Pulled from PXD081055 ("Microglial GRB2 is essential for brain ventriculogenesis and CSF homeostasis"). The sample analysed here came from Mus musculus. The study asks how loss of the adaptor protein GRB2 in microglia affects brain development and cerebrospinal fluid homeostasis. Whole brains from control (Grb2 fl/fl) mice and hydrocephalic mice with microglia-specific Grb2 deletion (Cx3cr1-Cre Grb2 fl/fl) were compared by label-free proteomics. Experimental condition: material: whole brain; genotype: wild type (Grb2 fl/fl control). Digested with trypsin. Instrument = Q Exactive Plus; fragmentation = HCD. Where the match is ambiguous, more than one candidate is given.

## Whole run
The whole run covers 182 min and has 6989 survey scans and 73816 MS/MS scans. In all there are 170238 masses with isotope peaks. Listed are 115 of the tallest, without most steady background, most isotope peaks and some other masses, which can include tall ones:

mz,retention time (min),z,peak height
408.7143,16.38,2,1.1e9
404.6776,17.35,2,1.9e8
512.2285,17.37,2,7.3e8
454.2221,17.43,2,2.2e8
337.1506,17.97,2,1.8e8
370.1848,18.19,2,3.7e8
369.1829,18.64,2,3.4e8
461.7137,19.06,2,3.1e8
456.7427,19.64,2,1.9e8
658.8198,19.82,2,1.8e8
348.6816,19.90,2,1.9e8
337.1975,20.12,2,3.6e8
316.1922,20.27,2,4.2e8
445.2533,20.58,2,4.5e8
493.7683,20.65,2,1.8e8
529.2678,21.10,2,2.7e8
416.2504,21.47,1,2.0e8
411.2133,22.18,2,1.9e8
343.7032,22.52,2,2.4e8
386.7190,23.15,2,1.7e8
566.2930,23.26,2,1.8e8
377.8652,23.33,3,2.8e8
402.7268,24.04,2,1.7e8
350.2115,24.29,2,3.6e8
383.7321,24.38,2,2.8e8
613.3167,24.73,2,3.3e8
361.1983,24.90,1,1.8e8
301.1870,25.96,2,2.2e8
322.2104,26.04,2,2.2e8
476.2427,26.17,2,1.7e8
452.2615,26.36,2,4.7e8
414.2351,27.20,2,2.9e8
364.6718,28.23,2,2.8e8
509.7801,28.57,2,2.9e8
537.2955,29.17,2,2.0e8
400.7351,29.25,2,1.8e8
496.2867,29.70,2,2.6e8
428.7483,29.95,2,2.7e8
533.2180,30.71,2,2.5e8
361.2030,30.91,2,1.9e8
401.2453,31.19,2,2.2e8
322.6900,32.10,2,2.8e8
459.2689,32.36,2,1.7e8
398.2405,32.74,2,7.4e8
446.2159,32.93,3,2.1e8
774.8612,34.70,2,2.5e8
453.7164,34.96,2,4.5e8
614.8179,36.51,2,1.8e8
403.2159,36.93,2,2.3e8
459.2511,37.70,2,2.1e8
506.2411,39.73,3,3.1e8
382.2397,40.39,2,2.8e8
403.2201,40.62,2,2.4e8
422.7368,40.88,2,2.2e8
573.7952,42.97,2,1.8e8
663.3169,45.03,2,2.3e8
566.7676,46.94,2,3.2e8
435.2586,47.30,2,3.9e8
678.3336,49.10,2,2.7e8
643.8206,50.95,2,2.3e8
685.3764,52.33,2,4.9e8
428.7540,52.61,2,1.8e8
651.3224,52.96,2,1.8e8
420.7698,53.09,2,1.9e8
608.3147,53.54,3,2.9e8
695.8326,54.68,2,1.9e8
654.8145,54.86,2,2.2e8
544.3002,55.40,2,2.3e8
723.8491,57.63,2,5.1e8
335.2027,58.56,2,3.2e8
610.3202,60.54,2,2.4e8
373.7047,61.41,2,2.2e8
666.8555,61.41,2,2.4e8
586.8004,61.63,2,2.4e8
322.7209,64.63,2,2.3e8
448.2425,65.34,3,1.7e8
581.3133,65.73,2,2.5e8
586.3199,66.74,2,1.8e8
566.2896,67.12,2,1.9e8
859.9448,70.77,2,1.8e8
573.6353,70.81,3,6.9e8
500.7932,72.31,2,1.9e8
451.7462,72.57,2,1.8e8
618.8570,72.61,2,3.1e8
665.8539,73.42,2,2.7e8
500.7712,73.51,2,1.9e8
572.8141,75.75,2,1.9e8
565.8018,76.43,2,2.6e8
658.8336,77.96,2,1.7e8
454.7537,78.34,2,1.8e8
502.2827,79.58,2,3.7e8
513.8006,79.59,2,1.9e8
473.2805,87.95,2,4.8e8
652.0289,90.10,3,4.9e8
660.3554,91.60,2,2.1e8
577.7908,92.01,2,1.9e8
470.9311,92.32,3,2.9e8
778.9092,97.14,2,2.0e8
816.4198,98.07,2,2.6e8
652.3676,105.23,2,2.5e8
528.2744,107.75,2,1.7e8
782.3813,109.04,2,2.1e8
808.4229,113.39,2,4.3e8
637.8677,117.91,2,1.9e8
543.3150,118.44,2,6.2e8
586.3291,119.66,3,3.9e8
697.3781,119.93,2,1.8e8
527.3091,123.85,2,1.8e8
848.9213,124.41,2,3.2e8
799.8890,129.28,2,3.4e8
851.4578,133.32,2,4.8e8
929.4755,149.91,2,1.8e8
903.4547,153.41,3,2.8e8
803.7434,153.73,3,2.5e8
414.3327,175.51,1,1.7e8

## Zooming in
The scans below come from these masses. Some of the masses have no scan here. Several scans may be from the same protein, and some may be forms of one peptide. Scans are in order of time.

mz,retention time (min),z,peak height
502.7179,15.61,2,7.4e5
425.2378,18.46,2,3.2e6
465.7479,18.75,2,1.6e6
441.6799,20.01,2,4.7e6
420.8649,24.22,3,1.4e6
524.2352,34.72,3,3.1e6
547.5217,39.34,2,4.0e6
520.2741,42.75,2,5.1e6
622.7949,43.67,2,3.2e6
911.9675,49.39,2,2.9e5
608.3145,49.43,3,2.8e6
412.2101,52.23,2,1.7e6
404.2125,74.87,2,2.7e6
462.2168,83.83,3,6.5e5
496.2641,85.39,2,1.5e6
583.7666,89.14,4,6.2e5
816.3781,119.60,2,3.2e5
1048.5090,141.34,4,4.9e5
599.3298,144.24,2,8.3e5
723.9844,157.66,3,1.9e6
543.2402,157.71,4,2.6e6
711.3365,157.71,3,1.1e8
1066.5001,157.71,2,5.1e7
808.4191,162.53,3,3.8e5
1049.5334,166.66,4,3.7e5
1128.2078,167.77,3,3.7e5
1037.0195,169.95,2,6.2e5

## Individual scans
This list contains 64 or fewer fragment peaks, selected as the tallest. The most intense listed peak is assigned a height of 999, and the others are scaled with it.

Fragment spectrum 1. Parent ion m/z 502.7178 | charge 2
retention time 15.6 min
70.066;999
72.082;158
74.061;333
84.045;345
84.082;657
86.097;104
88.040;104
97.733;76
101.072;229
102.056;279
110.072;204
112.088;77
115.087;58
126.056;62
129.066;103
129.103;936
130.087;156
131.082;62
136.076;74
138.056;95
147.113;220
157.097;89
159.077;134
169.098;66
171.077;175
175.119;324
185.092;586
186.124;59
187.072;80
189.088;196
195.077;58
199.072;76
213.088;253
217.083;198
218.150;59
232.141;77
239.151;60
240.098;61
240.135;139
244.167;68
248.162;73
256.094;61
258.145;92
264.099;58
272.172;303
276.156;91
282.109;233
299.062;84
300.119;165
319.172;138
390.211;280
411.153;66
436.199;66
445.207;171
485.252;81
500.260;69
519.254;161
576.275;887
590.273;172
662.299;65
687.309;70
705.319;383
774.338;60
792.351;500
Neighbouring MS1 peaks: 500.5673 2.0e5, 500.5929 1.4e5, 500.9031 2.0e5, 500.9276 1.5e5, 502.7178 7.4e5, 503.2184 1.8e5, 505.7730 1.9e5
What each peak is: 175.12: y1+ +R, 232.14: y2+ +G, 319.17: y3+ +S, 390.21: y4+ +A, 519.25: y5+ +E, 576.28: y6+ +G, 705.32: y7+ +E, 792.35: y8+ +S, 445.21: y9++ +P, 213.09: b2+ +DP, 300.12: b3+ +S, 687.31: y7-H2O+, 774.34: y8-H2O+, 436.20: y9-H2O++, 195.08: b2-H2O+, 282.11: b3-H2O+, 411.15: b4-H2O+, 88.04: a1+, 185.09: a2+, 131.08: int(AS-CO), 159.08: int(AS), 187.07: int(EG), 189.09: int(SE-CO), 199.07: int(SE-H2O), 217.08: int(SE), 70.07: imm(P), 84.05: imm(E-H2O), 102.06: imm(E), 112.09: imm(R-NH3)
Putative peptide: DPSEGEASGR
How sure: 0.99
Other possibilities: n/a
From: Serine/threonine-protein kinase MARK1 (Mark1, Q8VHJ5)

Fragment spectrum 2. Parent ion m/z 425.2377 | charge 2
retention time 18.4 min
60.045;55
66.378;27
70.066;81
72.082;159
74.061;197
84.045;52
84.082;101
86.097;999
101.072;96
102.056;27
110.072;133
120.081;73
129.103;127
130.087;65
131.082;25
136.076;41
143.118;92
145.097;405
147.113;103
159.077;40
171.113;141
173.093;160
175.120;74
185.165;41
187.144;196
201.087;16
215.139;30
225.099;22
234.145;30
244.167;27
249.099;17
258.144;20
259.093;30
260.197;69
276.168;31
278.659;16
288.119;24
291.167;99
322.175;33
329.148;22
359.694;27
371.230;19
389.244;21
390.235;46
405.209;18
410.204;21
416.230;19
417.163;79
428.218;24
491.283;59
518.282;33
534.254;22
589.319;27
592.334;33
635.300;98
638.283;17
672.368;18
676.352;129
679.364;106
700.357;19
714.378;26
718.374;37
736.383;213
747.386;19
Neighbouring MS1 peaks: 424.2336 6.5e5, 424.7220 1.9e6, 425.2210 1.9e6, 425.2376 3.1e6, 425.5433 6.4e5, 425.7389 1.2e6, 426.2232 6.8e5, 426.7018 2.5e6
What each peak is: 147.11: y1+ +K, 234.15: y2+ +S, 291.17: y3+ +G, 390.24: y4+ +V, 491.28: y5+ +T, 592.33: y6+ +T, 679.36: y7+ +S, 736.38: y8+ +G, 171.11: b2+ +LG, 258.14: b3+ +S, 129.10: y1-H2O+, 130.09: y1-NH3+, 718.37: y8-H2O+, 359.69: y8-H2O++, 143.12: a2+, 416.23: precursor-H2O++, 60.05: imm(S), 72.08: imm(V), 74.06: imm(T), 84.08: imm(K-NH3), 86.10: imm(L/I)
Putative peptide: LGSTTVGSK
How sure: 0.99
Other possibilities: n/a
From: Serine/threonine-protein kinase MARK1 (Mark1, Q8VHJ5)

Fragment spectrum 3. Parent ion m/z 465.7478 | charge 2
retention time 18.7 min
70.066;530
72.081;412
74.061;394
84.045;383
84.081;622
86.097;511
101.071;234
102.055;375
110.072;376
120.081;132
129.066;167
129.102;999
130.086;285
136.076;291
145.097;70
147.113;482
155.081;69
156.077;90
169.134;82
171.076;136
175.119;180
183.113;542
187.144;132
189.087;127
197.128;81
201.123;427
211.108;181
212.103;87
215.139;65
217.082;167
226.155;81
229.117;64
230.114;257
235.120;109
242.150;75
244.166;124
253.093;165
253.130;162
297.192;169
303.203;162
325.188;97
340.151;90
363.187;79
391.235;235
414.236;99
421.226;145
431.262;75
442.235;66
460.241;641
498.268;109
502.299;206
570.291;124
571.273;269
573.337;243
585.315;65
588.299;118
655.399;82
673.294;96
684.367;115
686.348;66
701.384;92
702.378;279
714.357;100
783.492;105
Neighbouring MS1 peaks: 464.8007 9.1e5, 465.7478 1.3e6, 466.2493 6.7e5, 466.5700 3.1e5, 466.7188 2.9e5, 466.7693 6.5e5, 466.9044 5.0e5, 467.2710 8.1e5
What each peak is: 147.11: y1+ +K, 363.19: y3+ +SE, 460.24: y4+ +P, 588.30: y5+ +Q, 701.38: y6+ +L, 129.07: b2+ +AG, 230.11: b3+ +T, 129.10: y1-H2O+, 130.09: y1-NH3+, 570.29: y5-H2O+, 571.27: y5-NH3+, 421.23: y8-H2O++, 212.10: b3-H2O+, 325.19: b4-H2O+, 101.07: a2+, 70.07: imm(P), 74.06: imm(T), 84.05: imm(E-H2O), 84.08: imm(K-NH3), 86.10: imm(L/I), 102.06: imm(E)
Putative peptide: AGTLQPSEK
How sure: 0.98
Other possibilities: n/a
From: Cyclin-dependent kinase-like 5 (Cdkl5, Q3UTQ8)

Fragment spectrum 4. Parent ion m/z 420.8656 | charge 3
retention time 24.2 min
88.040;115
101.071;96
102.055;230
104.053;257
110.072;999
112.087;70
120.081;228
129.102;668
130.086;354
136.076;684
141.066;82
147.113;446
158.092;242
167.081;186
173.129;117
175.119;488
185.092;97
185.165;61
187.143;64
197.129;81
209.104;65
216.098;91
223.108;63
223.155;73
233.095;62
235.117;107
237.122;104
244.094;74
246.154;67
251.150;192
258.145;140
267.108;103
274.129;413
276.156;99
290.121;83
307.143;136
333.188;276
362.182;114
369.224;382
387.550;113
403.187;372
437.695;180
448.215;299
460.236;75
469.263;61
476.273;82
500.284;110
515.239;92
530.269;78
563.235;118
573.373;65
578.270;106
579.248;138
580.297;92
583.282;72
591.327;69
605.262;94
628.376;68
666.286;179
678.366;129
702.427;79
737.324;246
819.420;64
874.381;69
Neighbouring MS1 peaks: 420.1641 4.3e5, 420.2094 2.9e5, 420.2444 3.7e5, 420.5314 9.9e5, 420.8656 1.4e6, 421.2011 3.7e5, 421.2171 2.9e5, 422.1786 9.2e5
What each peak is: 175.12: y1+ +R, 246.15: y2+ +A, 333.19: y3+ +S, 448.22: y4+ +D, 666.29: y6+ +SM, 737.32: y7+ +A, 874.38: y8+ +H, 437.70: y8++, 216.10: y4-NH3++, 158.09: a2+, 88.04: imm(D), 104.05: imm(M), 110.07: imm(H), 112.09: imm(R-NH3)
Putative peptide: NASIHASMDSAR via the M+1 peak
How sure: 0.90
Other possibilities: n/a
From: Phospholipid phosphatase-related protein type 4 (Plppr4, Q7TME0)

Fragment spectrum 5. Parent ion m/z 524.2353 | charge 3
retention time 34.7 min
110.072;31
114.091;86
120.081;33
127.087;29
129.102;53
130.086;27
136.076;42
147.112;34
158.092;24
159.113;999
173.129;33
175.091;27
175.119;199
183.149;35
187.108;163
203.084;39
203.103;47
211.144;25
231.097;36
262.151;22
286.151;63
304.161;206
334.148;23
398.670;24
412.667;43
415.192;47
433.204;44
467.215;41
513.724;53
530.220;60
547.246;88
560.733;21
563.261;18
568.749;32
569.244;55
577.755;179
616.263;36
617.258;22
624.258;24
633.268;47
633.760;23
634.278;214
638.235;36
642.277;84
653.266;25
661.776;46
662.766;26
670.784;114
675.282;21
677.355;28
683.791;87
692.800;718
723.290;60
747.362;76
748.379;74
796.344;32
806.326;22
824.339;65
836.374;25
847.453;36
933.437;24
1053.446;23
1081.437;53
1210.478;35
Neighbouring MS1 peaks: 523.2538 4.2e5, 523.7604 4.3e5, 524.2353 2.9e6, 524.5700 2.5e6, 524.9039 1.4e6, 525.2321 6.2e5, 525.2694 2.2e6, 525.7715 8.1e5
What each peak is: no assignments
Putative peptide: unassigned

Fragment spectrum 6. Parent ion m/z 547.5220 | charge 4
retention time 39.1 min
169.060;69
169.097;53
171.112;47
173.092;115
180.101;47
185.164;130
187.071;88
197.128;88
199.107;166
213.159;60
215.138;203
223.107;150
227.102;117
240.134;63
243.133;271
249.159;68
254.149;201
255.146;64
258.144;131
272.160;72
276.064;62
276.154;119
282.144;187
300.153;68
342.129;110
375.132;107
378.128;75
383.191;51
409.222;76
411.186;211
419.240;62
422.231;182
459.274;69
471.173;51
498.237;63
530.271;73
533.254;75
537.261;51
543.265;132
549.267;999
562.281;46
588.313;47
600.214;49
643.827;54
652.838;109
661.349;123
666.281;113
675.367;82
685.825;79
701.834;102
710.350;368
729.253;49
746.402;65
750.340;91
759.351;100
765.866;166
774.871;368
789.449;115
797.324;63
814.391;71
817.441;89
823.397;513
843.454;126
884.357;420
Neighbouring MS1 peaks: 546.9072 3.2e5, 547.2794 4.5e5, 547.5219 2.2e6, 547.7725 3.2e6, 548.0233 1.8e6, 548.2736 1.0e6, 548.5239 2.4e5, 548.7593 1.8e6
What each peak is: no assignments
Putative peptide: unidentified

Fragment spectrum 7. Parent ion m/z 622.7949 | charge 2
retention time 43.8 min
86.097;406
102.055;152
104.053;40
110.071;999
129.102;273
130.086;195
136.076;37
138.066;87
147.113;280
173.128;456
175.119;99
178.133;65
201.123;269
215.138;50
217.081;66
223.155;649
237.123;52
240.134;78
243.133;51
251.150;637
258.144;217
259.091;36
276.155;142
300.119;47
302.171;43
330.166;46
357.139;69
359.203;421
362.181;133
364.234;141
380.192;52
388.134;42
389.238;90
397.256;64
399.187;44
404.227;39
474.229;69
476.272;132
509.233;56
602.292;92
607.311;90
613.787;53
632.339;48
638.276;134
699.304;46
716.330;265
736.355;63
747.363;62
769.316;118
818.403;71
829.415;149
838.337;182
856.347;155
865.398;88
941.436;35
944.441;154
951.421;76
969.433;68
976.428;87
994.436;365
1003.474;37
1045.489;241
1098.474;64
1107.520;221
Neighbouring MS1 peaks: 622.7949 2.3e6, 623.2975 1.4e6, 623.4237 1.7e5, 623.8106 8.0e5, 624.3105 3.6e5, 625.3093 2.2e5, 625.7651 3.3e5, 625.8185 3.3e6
What each peak is: 147.11: y1+ +K, 276.16: y2+ +E, 389.24: y3+ +L, 476.27: y4+ +S, 607.31: y5+ +M, 736.36: y6+ +E, 865.40: y7+ +E, 994.44: y8+ +E, 1107.52: y9+ +L, 251.15: b2+ +HL, 380.19: b3+ +E, 509.23: b4+ +E, 638.28: b5+ +E, 769.32: b6+ +M, 856.35: b7+ +S, 969.43: b8+ +L, 1098.47: b9+ +E, 129.10: y1-H2O+, 130.09: y1-NH3+, 258.14: y2-H2O+, 976.43: y8-H2O+, 362.18: b3-H2O+, 838.34: b7-H2O+, 951.42: b8-H2O+, 223.16: a2+, 941.44: a8+, 613.79: precursor-H2O++, 173.13: int(SL-CO), 201.12: int(SL), 215.14: int(LE-CO), 243.13: int(LE), 259.09: int(EE), 330.17: int(SLE), 388.13: int(EEE), 86.10: imm(L/I), 102.06: imm(E), 104.05: imm(M), 110.07: imm(H)
Putative peptide: HLEEEMSLEK
How sure: 0.99
Other possibilities: n/a
From: Synaptojanin-1 (Synj1, Q8CHC4)

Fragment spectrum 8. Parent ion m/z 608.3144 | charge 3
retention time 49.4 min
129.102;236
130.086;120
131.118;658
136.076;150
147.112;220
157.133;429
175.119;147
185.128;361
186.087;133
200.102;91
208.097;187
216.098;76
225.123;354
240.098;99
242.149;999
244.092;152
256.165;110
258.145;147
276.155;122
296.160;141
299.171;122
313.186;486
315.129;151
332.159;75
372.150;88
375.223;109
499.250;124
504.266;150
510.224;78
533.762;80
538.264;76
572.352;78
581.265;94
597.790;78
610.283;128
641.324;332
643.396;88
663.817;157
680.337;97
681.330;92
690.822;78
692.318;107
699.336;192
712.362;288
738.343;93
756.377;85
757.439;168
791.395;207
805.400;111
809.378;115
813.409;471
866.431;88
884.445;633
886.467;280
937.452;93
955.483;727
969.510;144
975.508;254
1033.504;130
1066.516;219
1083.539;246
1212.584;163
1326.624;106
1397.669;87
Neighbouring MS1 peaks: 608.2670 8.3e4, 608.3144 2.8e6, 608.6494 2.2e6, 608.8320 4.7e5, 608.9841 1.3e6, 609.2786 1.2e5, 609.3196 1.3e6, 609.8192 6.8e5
What each peak is: 147.11: y1+ +K, 276.16: y2+ +E, 375.22: y3+ +V, 504.27: y4+ +E, 641.32: y5+ +H, 712.36: y6+ +A, 813.41: y7+ +T, 884.45: y8+ +A, 955.48: y9+ +A, 1083.54: y10+ +Q, 1212.58: y11+ +E, 1326.62: y12+ +N, 663.82: y12++, 1397.67: y13+ +A, 699.34: y13++, 791.40: y15++ +AL, 242.15: b2+ +LQ, 313.19: b3+ +A, 129.10: y1-H2O+, 130.09: y1-NH3+, 258.15: y2-H2O+, 866.43: y8-H2O+, 1066.52: y10-NH3+, 533.76: y10-NH3++, 597.79: y11-H2O++, 690.82: y13-NH3++, 225.12: b2-NH3+, 296.16: b3-NH3+, 157.13: int(AL-CO), 185.13: int(AL), 186.09: int(AN), 200.10: int(QA), 216.10: int(NE-CO), 244.09: int(NE), 256.17: int(ALA), 299.17: int(LAN), 315.13: int(ANE), 372.15: int(NEQ)
Putative peptide: LQALANEQAATAHEVEK
How sure: 0.99
Other possibilities: n/a
From: a variant or close relative of Kinectin (Ktn1, Q61595)

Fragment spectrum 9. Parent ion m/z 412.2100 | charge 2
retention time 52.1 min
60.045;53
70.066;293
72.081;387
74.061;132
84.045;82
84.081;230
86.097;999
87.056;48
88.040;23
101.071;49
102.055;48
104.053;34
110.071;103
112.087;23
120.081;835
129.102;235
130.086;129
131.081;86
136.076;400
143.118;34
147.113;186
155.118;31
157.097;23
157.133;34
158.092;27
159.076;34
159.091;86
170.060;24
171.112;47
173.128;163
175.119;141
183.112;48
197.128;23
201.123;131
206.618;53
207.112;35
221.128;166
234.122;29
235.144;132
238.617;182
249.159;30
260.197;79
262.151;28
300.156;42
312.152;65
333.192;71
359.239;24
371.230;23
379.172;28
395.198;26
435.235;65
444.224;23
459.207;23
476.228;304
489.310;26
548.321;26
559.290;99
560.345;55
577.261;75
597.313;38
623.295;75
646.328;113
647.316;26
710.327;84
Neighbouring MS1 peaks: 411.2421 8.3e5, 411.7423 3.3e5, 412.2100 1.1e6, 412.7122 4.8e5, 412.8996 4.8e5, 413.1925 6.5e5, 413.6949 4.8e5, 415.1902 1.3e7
What each peak is: 175.12: y1+ +R, 379.17: y3+ +M(ox)G, 476.23: y4+ +P, 238.62: y4++, 623.30: y5+ +F, 312.15: y5++, 710.33: y6+ +S, 201.12: b2+ +LS, 158.09: y1-NH3+, 206.62: y4-CH4SO++, 646.33: y6-CH4SO+, 183.11: b2-H2O+, 173.13: a2+, 60.05: imm(S), 70.07: imm(P), 86.10: imm(L/I), 104.05: imm(M), 112.09: imm(R-NH3), 120.08: imm(F)
Putative peptide: LSFPM(ox)GR
How sure: 0.99
Other possibilities: n/a
From: Synaptojanin-1 (Synj1, Q8CHC4)

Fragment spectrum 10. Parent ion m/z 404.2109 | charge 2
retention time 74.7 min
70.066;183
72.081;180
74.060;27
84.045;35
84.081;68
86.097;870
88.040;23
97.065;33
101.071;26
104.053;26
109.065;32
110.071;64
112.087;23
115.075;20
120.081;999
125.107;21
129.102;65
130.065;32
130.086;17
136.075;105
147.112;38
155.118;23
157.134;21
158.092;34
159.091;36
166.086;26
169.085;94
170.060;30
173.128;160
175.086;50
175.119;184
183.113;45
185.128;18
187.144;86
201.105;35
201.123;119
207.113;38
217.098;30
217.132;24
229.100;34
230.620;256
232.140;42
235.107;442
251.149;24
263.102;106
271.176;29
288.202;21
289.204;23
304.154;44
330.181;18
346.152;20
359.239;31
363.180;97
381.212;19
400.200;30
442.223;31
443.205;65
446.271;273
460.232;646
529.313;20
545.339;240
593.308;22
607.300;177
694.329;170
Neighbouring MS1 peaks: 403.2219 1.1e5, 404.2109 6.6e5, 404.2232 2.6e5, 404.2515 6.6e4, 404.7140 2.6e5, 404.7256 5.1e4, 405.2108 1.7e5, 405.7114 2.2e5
Relative to scan 9, this peptide measures about 16.00 Da lighter. Recurring here: scan 9's b2+ and y1+. Shifted by that mass, divided by the ion's charge: that scan's y3+ to 363.18, y4+ to 460.23, y4++ to 230.62, y5+ to 607.30, y5++ to 304.15.
What each peak is: 175.12: y1+ +R, 232.14: y2+ +G, 363.18: y3+ +M, 460.23: y4+ +P, 230.62: y4++, 607.30: y5+ +F, 304.15: y5++, 694.33: y6+ +S, 201.12: b2+ +LS, 158.09: y1-NH3+, 346.15: y3-NH3+, 442.22: y4-H2O+, 443.21: y4-NH3+, 183.11: b2-H2O+, 330.18: b3-H2O+, 173.13: a2+, 201.11: int(PM-CO), 207.11: int(SF-CO), 217.10: int(SF-H2O), 229.10: int(PM), 235.11: int(SF), 70.07: imm(P), 86.10: imm(L/I), 104.05: imm(M), 112.09: imm(R-NH3), 120.08: imm(F)
Putative peptide: LSFPMGR
How sure: 0.99
Other possibilities: n/a
From: Synaptojanin-1 (Synj1, Q8CHC4)

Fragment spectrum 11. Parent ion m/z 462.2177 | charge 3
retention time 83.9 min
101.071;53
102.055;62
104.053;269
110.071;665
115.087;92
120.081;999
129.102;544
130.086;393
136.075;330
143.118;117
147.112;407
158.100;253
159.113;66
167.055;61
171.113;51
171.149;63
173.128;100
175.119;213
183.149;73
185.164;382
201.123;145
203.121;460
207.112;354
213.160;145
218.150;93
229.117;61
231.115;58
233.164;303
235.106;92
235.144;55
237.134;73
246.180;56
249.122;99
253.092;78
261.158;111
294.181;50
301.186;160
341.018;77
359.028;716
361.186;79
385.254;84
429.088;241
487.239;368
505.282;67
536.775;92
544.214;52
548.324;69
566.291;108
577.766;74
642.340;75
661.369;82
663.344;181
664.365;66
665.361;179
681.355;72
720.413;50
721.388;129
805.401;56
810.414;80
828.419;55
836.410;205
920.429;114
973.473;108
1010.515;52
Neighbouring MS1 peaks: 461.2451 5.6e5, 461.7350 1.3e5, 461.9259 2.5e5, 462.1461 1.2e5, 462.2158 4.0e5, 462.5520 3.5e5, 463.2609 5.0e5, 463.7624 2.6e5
What each peak is: 147.11: y1+ +K, 246.18: y2+ +V, 505.28: y4+ +QM, 642.34: y5+ +H, 805.40: y6+ +Y, 920.43: y7+ +D, 577.77: y9++ +SF, 231.12: b2+ +MV, 129.10: y1-H2O+, 130.09: y1-NH3+, 203.12: a2+, 544.21: int(DYHQ), 101.07: imm(Q), 104.05: imm(M), 110.07: imm(H), 120.08: imm(F), 136.08: imm(Y)
Putative peptide: MVSFDYHQMVK
How sure: 0.95
Other possibilities: n/a
From: Synaptojanin-1 (Synj1, Q8CHC4)

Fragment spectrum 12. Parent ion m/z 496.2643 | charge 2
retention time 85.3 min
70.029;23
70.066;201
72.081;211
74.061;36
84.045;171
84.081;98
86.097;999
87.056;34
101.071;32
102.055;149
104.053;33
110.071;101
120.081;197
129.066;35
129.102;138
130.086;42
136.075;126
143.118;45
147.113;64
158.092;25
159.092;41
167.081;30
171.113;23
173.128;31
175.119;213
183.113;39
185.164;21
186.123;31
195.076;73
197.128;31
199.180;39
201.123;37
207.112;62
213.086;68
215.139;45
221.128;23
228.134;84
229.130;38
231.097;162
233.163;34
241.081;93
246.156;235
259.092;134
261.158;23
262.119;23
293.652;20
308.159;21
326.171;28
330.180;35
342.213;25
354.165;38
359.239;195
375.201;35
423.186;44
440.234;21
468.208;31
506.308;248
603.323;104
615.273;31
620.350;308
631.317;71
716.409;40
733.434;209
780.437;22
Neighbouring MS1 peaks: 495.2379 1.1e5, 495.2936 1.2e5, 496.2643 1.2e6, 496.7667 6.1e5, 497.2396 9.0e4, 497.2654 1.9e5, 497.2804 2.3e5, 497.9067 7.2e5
What each peak is: 175.12: y1+ +R, 246.16: y2+ +A, 359.24: y3+ +L, 506.31: y4+ +F, 620.35: y5+ +N, 733.43: y6+ +L, 259.09: b2+ +EE, 158.09: y1-NH3+, 229.13: y2-NH3+, 342.21: y3-NH3+, 603.32: y5-NH3+, 716.41: y6-NH3+, 241.08: b2-H2O+, 354.17: b3-H2O+, 468.21: b4-H2O+, 615.27: b5-H2O+, 102.06: a1+, 231.10: a2+, 228.13: int(LN), 233.16: int(FL-CO), 261.16: int(FL), 262.12: int(NF), 375.20: int(LNF), 84.05: imm(E-H2O), 86.10: imm(L/I), 87.06: imm(N), 120.08: imm(F)
Putative peptide: EELNFLAR
How sure: 0.99
Other possibilities: n/a
From: Protein OSCP1 (Oscp1, Q8BHW2)

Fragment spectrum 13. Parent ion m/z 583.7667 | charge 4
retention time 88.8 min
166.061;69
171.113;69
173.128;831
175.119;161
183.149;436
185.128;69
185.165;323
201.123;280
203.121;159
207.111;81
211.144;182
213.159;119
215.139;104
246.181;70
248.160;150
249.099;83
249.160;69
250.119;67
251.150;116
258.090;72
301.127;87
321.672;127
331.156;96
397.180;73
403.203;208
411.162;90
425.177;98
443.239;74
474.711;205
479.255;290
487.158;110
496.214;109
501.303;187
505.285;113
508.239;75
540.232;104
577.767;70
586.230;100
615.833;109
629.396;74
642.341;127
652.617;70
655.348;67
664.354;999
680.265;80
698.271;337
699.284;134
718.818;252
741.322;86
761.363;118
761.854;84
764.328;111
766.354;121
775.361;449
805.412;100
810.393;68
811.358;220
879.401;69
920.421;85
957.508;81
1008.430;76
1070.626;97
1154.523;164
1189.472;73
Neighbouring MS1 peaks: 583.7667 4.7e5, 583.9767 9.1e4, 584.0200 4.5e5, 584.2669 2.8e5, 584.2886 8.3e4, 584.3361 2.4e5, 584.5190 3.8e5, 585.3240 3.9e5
Relative to scan 11, this peptide measures about 947.41 Da heavier. The peaks in common include that scan's y2+, y5+, y7+ and y9++.
What each peak is: 246.18: y2+ +VK, 642.34: y5+ +HQM, 321.67: y5++, 403.20: y6++ +Y, 920.42: y7+ +D, 1154.52: y9+ +SF, 577.77: y9++, 425.18: b4+, 496.21: b5+ +A, 698.27: b7+ +SD, 811.36: b8+ +I, 474.71: b9++ +H, 540.23: b10++ +M, 764.33: b14++, 652.62: b17+++ +YHQ, 680.27: b7-H2O+, 397.18: b8-H2O++, 411.16: int(HASD)
Putative peptide: ASEHASDIHMVSFDYHQMVK
How sure: 0.99
Other possibilities: n/a
From: Synaptojanin-1 (Synj1, Q8CHC4)

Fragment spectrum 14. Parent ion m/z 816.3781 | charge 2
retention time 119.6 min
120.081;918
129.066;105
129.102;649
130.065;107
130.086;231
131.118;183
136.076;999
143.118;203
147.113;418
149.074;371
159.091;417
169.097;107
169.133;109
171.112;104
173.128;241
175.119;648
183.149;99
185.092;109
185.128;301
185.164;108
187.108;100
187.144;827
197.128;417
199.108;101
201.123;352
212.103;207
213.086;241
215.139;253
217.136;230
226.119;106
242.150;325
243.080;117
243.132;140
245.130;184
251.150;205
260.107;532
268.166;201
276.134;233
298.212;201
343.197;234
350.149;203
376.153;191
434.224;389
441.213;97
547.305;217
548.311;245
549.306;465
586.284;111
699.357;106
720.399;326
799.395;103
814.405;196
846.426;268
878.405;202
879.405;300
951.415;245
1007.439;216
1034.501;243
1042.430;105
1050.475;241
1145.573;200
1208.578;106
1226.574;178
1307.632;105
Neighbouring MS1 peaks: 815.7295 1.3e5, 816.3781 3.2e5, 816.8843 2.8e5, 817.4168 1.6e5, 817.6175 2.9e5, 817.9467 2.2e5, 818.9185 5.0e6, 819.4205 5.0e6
What each peak is: 147.11: y1+ +K, 441.21: y3+ +FM(ox), 879.41: y6+ +YFQ, 1208.58: y9+ +SLE, 260.11: b2+ +MQ, 129.10: y1-H2O+, 130.09: y1-NH3+, 1307.63: y10-CH4SO+, 243.08: b2-NH3+, 120.08: imm(F), 136.08: imm(Y)
Putative peptide: MQYSLEYFQFM(ox)K via the M+1 peak
How sure: 0.40
Other possibilities: n/a
From: Ubiquitin carboxyl-terminal hydrolase 9X (Usp9x, P70398), if the peptide is right

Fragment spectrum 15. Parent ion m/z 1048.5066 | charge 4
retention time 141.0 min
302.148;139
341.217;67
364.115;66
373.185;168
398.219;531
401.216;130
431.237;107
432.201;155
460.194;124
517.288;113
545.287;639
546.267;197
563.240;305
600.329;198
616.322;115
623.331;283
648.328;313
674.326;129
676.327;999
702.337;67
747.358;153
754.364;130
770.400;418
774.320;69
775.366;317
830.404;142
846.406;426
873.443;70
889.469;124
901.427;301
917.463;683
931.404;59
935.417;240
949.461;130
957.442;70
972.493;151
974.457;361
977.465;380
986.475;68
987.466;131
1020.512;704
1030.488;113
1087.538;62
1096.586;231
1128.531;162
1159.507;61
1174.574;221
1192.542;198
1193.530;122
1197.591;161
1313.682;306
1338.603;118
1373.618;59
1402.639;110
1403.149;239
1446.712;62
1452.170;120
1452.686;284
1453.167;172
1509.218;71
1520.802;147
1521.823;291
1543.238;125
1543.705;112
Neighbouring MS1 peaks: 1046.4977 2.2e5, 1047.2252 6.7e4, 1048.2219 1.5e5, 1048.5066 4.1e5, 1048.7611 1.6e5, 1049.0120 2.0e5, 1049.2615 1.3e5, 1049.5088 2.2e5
What each peak is: no assignments
Putative peptide: no reliable match

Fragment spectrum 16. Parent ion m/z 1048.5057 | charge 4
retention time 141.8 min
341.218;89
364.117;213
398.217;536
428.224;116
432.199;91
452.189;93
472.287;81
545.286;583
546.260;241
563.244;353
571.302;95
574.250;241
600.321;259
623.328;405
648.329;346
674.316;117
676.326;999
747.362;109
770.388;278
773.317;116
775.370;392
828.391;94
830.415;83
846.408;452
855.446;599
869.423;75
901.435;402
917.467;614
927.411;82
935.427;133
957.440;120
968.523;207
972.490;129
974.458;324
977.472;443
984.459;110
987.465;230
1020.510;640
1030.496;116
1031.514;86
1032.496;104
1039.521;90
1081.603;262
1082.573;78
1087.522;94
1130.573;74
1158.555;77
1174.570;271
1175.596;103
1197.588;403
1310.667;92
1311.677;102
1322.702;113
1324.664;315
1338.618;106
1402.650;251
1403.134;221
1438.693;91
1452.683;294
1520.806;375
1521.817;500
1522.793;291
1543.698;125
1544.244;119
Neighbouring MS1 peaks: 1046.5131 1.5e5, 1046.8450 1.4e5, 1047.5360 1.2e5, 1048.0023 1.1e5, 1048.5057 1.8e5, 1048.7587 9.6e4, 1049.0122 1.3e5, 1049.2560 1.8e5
What each peak is: 546.26: y4+, 674.32: y5+ +Q, 775.37: y6+ +T, 846.41: y7+ +A, 974.46: y8+ +Q, 1087.52: y9+ +I, 1174.57: y10+ +S, 935.43: b8+, 1338.62: b23++, 1403.13: b24++ +E, 1452.68: b25++ +V, 828.39: y7-H2O+, 957.44: y8-NH3+, 1543.70: b27-H2O++, 1544.24: b27-NH3++
Putative peptide: LN(deam)LFTTDEEEEHAALSRPEELSYEVISIQATQDQQR
How sure: 0.55
Other possibilities: n/a
From: Protein OSCP1 (Oscp1, Q8BHW2), if the peptide is right

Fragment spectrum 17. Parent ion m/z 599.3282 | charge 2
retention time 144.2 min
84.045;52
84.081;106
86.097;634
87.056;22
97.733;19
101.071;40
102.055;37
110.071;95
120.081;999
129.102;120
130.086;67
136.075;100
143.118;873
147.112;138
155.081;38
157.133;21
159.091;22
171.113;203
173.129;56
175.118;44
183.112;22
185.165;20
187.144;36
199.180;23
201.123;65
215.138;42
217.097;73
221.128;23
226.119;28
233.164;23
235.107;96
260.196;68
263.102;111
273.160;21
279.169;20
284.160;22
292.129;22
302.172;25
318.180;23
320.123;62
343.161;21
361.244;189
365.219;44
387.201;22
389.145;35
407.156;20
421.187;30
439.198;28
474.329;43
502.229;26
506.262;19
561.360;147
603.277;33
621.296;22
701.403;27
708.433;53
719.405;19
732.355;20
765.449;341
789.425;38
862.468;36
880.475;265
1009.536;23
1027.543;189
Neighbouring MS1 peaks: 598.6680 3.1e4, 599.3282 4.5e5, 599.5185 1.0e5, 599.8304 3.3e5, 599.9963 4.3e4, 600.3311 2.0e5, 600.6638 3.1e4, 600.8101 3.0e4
What each peak is: no assignments
Putative peptide: no confident match

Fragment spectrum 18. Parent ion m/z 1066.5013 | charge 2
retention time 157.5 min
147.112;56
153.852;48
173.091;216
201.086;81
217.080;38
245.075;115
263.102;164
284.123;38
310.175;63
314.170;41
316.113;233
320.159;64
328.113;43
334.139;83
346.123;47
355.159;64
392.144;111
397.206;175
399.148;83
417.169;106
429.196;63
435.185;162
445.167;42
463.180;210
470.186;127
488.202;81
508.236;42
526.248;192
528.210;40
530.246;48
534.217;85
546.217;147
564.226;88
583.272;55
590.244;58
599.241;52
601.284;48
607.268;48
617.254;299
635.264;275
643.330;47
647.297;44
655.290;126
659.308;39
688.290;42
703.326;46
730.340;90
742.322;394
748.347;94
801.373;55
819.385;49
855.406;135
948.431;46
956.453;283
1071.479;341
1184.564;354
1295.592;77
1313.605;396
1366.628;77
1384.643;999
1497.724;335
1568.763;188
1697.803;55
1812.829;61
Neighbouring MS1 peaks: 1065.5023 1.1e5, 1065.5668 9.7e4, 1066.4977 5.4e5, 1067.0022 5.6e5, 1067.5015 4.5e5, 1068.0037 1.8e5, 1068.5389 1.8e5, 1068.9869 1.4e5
What each peak is: 147.11: y1+ +K, 310.18: y2+ +Y, 397.21: y3+ +S, 526.25: y4+ +E, 655.29: y5+ +E, 742.32: y6+ +S, 855.41: y7+ +L, 956.45: y8+ +T, 1071.48: y9+ +D, 1184.56: y10+ +L, 1313.61: y11+ +E, 1384.64: y12+ +A, 1497.72: y13+ +I, 1568.76: y14+ +A, 1697.80: y15+ +E, 1812.83: y16+ +D, 173.09: b2+ +TA, 320.16: b3+ +F, 435.19: b4+ +D, 564.23: b5+ +E, 635.26: b6+ +A, 748.35: b7+ +I, 819.39: b8+ +A, 948.43: b9+ +E, 508.24: y4-H2O+, 1295.59: y11-H2O+, 1366.63: y12-H2O+, 546.22: b5-H2O+, 617.25: b6-H2O+, 730.34: b7-H2O+, 801.37: b8-H2O+, 607.27: a6+, 201.09: int(EA), 217.08: int(DT), 245.08: int(DE), 263.10: int(FD), 314.17: int(EAI), 316.11: int(DEA), 328.11: int(SEE-H2O), 334.14: int(AFD), 346.12: int(SEE), 392.14: int(FDE), 429.20: int(DEAI), 463.18: int(AFDE)
Putative peptide: TAFDEAIAELDTLSEESYK
How sure: 0.99
Other possibilities: n/a
From: 14-3-3 protein zeta/delta (Ywhaz, P63101)

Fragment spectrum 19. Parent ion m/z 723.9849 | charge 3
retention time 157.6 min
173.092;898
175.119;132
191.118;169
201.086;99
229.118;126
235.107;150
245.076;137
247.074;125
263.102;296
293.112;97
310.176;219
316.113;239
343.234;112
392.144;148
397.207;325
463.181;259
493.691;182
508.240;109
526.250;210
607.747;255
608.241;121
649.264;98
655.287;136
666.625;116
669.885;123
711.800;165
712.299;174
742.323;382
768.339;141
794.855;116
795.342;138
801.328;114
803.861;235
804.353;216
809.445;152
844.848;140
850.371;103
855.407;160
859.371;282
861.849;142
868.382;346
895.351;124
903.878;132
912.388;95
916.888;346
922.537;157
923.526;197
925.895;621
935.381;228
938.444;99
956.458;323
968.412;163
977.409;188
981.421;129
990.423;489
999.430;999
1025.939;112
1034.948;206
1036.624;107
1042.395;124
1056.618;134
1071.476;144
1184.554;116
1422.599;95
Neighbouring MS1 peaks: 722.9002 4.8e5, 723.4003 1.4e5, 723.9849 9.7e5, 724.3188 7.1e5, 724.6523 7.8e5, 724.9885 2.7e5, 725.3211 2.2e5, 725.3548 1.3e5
Compared with scan 18, this peptide measures about 37.94 Da heavier. Recurring here: scan 18's y2+, y3+, y4+, y5+, y6+, y7+, y8+ and y9+. Shifted by that mass: scan 18's y12+ to 1422.60.
What each peak is: 310.18: y2+ +YK, 397.21: y3+ +S, 526.25: y4+ +E, 655.29: y5+ +E, 742.32: y6+ +S, 855.41: y7+ +L, 956.46: y8+ +T, 1071.48: y9+ +D, 1422.60: y12+ +AE(ca)L, 711.80: y12++, 768.34: y13++ +I, 803.86: y14++ +A, 868.38: y15++ +E, 925.90: y16++ +D, 999.43: y17++ +F, 666.63: y17+++, 1034.95: y18++ +A, 173.09: b2+ +TA, 508.24: y4-H2O+, 938.44: y8-H2O+, 794.86: y14-H2O++, 795.34: y14-NH3++, 859.37: y15-H2O++, 916.89: y16-H2O++, 990.42: y17-H2O++, 1025.94: y18-H2O++, 201.09: int(EA), 229.12: int(LD), 235.11: int(FD-CO), 245.08: int(DE), 263.10: int(FD), 316.11: int(DEA), 392.14: int(FDE), 463.18: int(AFDE), 712.30: y12++ M+1
Putative peptide: TAFDEAIAELDTLSEESYK + a calcium ion in place of two protons (+37.947 Da) (site open)
How sure: 0.90
Other possibilities: n/a
From: 14-3-3 protein zeta/delta (Ywhaz, P63101)

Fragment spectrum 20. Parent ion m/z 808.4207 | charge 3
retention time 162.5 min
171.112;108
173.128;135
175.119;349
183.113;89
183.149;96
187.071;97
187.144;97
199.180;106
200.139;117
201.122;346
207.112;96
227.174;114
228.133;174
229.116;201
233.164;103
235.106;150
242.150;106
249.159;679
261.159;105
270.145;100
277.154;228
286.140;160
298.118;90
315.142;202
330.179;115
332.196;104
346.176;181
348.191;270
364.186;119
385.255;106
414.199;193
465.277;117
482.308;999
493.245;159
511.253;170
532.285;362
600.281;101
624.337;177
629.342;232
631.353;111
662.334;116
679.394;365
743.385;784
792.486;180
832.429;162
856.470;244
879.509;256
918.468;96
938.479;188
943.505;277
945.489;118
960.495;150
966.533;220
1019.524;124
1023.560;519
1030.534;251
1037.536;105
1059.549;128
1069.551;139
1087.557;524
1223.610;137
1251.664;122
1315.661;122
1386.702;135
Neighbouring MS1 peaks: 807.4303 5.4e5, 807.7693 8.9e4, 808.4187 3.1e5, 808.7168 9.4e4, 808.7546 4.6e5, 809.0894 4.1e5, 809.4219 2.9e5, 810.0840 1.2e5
What each peak is: 175.12: y1+ +R, 385.26: y3+ +PL, 482.31: y4+ +P, 629.34: y5+ +M(ox), 743.39: y6+ +N, 856.47: y7+ +L, 943.51: y8+ +S, 1030.53: y9+ +S, 1087.56: y10+ +G, 1315.66: y12+ +DL, 1386.70: y13+ +A, 277.15: b2+ +YI, 364.19: b3+ +S, 511.25: b4+ +F, 624.34: b5+ +L, 938.48: b7+ +WQ, 1037.54: b8+ +V, 1223.61: b10+ +AD, 465.28: y4-NH3+, 966.53: y9-CH4SO+, 1023.56: y10-CH4SO+, 1069.55: y10-H2O+, 1251.66: y12-CH4SO+, 346.18: b3-H2O+, 493.25: b4-H2O+, 1019.52: b8-H2O+, 249.16: a2+, 171.11: int(VA), 173.13: int(IS-CO), 183.11: int(IS-H2O), 187.07: int(AD), 200.14: int(QV-CO), 201.12: int(IS), 207.11: int(SF-CO), 228.13: int(QV), 229.12: int(DL), 233.16: int(FL-CO), 235.11: int(SF), 261.16: int(FL), 286.14: int(VAD), 330.18: int(ISF-H2O), 348.19: int(ISF), 414.20: int(QVAD)
Putative peptide: YISFLWQVADLGSSLNM(ox)PPLR
How sure: 0.99
Other possibilities: n/a
From: Ubiquitin carboxyl-terminal hydrolase 9X (Usp9x, P70398)

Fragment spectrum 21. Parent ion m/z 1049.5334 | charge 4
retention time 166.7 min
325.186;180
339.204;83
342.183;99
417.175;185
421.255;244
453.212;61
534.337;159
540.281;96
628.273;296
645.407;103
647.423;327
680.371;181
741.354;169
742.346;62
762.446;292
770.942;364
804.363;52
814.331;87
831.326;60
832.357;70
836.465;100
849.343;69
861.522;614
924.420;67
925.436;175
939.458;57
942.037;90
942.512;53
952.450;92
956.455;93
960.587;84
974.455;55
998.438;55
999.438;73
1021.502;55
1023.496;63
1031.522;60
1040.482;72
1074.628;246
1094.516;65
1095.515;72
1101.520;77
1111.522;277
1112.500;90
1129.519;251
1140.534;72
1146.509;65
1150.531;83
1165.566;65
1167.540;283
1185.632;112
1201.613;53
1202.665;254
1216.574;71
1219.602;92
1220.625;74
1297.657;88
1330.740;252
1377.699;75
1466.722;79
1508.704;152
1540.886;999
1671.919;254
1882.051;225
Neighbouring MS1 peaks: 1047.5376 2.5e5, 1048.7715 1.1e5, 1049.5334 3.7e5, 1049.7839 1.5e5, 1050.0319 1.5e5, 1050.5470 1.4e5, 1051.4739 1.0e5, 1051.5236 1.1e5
What each peak is: 421.26: y3+ +FVR, 534.34: y4+ +L, 647.42: y5+ +I, 762.45: y6+ +D, 861.52: y7+ +V, 960.59: y8+ +V, 1074.63: y9+ +N, 1330.74: y11+ +QQ, 1540.89: y13+ +PI, 770.94: y13++, 1671.92: y14+ +M, 836.47: y14++, 1882.05: y16+ +PI, 849.34: b8+, 1146.51: b11+ +PSL, 1202.67: y21-NH3++, 831.33: b8-H2O+, 325.19: int(LPN), 339.20: int(QPI), 342.18: int(PIM), 417.18: int(PFGD), 540.28: int(PNLSQ), 628.27: int(PNPFGD), 680.37: int(PIQQNV)
Putative peptide: M(ox)QSSIN(deam)GNPSLPNPFGDPNLSQPIMPIQQNVVDILFVR via the M+1 peak
How sure: 0.70
Other possibilities: M(ox)QSSINGN(deam)PSLPNPFGDPNLSQPIMPIQQNVVDILFVR via the M+1 peak, 0.10
From: Ubiquitin carboxyl-terminal hydrolase 9X (Usp9x, P70398)

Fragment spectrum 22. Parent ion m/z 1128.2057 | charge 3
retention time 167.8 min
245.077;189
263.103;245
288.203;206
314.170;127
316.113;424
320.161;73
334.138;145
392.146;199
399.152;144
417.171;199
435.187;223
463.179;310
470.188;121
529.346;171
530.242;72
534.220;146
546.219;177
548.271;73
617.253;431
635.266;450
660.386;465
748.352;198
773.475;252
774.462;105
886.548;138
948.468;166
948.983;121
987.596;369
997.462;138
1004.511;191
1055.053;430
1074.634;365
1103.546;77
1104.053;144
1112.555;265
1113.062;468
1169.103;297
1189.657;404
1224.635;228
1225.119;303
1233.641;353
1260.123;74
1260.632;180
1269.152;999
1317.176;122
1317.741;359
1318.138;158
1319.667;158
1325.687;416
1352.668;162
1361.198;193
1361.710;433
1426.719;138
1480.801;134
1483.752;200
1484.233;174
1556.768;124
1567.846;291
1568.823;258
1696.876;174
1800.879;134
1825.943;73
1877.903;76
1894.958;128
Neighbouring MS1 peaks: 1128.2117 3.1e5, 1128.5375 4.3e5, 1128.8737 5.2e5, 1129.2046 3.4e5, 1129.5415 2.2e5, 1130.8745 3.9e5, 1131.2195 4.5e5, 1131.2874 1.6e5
Against scan 18, this peptide measures about 1250.61 Da heavier. Recurring here: that scan's b3+, b4+, b6+ and b7+.
What each peak is: 288.20: y2+ +LR, 529.35: y4+ +QL, 660.39: y5+ +M, 773.48: y6+ +I, 886.55: y7+ +L, 987.60: y8+ +T, 1074.63: y9+ +S, 1189.66: y10+ +D, 1317.74: y11+ +K, 1480.80: y12+ +Y, 1567.85: y13+ +S, 1696.88: y14+ +E, 1825.94: y15+ +E, 1104.05: y18++ +TLS(ph), 1318.14: y22++, 320.16: b3+ +TAF, 435.19: b4+ +D, 635.27: b6+ +EA, 748.35: b7+ +I, 1894.96: y16-H3PO4+, 1004.51: y17-H3PO4++, 1055.05: y18-H3PO4++, 1112.56: y19-H3PO4++, 1169.10: y20-H3PO4++, 1233.64: y21-H3PO4++, 1269.15: y22-H3PO4++, 1325.69: y23-H3PO4++, 1361.20: y24-H3PO4++, 1556.77: y27-H3PO4++, 417.17: b4-H2O+, 546.22: b5-H2O+, 617.25: b6-H2O+, 245.08: int(DE), 263.10: int(FD), 314.17: int(EAI), 316.11: int(DEA), 334.14: int(AFD), 392.15: int(FDE), 463.18: int(AFDE), 1113.06: y19-H3PO4++ M+1, 1361.71: y24-H3PO4++ M+1
Putative peptide: TAFDEAIAELDTLS(ph)EESYKDSTLIMQLLR
How sure: 0.75
Other possibilities: TAFDEAIAELDT(ph)LSEESYKDSTLIMQLLR, 0.20
From: 14-3-3 protein zeta/delta (Ywhaz, P63101)

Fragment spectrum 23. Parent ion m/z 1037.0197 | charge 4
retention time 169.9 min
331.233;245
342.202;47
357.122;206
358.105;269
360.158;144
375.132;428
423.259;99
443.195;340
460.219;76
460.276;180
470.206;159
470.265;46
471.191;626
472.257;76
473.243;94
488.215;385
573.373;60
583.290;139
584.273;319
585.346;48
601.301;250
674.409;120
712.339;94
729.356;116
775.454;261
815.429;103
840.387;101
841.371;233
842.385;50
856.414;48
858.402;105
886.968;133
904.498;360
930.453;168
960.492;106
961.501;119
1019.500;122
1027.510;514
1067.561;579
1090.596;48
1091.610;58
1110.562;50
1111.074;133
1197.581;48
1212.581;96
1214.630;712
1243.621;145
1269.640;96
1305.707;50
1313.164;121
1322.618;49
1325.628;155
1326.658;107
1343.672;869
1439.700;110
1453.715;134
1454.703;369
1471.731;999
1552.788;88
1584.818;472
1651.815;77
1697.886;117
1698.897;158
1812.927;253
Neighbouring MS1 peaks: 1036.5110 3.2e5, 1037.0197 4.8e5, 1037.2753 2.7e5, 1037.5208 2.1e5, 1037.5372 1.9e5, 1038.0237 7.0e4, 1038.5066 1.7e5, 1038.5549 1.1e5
What each peak is: 886.97: y15++, 960.49: y16++ +F, 1067.56: y18++ +N(deam)V, 1111.07: y19++ +S, 472.26: b4+, 585.35: b5+ +I, 930.45: b8+ +TDE, 1243.62: b11+ +VVD, 1110.56: b10-H2O+
Putative peptide: NPFLITDEVVDYISGGGFSN(deam)VFPRPPYQEEAVAQFLK
How sure: 0.35
Other possibilities: NPFLITDEVVDYISGGGFSNVFPRPPYQEEAVAQFLK via the M+1 peak, 0.15
From: Tripeptidyl-peptidase 1 (Tpp1, O89023), if the peptide is right

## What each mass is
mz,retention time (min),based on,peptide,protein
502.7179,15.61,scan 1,DPSEGEASGR,Mark1
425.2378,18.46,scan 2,LGSTTVGSK,Mark1
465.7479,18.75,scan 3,AGTLQPSEK,Cdkl5
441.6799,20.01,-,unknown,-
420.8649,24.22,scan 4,NASIHASMDSAR via the M+1 peak,Plppr4
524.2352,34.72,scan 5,unknown,-
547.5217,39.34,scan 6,unknown,-
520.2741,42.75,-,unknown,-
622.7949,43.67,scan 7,HLEEEMSLEK,Synj1
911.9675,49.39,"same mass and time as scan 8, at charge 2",LQALANEQAATAHEVEK,a variant or close relative of Ktn1
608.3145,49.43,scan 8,LQALANEQAATAHEVEK,a variant or close relative of Ktn1
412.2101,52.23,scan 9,LSFPM(ox)GR,Synj1
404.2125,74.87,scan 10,LSFPMGR,Synj1
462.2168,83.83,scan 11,MVSFDYHQMVK,Synj1
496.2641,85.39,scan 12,EELNFLAR,Oscp1
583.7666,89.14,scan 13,ASEHASDIHMVSFDYHQMVK,Synj1
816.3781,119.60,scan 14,MQYSLEYFQFM(ox)K via the M+1 peak (only a guess),"Usp9x, if the peptide is right"
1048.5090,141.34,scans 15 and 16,LN(deam)LFTTDEEEEHAALSRPEELSYEVISIQATQDQQR (uncertain),"Oscp1, if the peptide is right"
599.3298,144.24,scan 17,unknown,-
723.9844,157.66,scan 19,"TAFDEAIAELDTLSEESYK and a calcium ion in place of two protons (+37.947 Da), position not fixed by the fragments",Ywhaz
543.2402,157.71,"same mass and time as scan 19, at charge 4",TAFDEAIAELDTLSEESYK with a calcium ion in place of two protons (+37.947 Da); the site is not settled,Ywhaz
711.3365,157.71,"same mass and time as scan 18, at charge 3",TAFDEAIAELDTLSEESYK,Ywhaz
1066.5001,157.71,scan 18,TAFDEAIAELDTLSEESYK,Ywhaz
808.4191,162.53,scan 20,YISFLWQVADLGSSLNM(ox)PPLR,Usp9x
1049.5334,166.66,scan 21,M(ox)QSSIN(deam)GNPSLPNPFGDPNLSQPIMPIQQNVVDILFVR via the M+1 peak (uncertain),Usp9x
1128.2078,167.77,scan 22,TAFDEAIAELDTLS(ph)EESYKDSTLIMQLLR (site uncertain),Ywhaz
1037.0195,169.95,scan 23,NPFLITDEVVDYISGGGFSN(deam)VFPRPPYQEEAVAQFLK (only a guess),"Tpp1, if the peptide is right"

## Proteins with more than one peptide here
- Scans 1 and 2: 2 peptides of Serine/threonine-protein kinase MARK1 (Mark1, Q8VHJ5). These scans cover residues 461-469 and 664-673 of its 795 residues.
- Scans 7, 9, 10, 11 and 13: 4 peptides of Synaptojanin-1 (Synj1, Q8CHC4). These scans cover residues 321-340, 711-717 and 976-985 of its 1574 residues.
- Scans 18, 19 and 22: 2 peptides of 14-3-3 protein zeta/delta (Ywhaz, P63101). These scans cover residues 194-222 of its 245 residues.
- Scans 20 and 21: 2 peptides of Ubiquitin carboxyl-terminal hydrolase 9X (Usp9x, P70398). These scans cover residues 1017-1037 and 2245-2282 of its 2559 residues. Scan 14 may belong here too.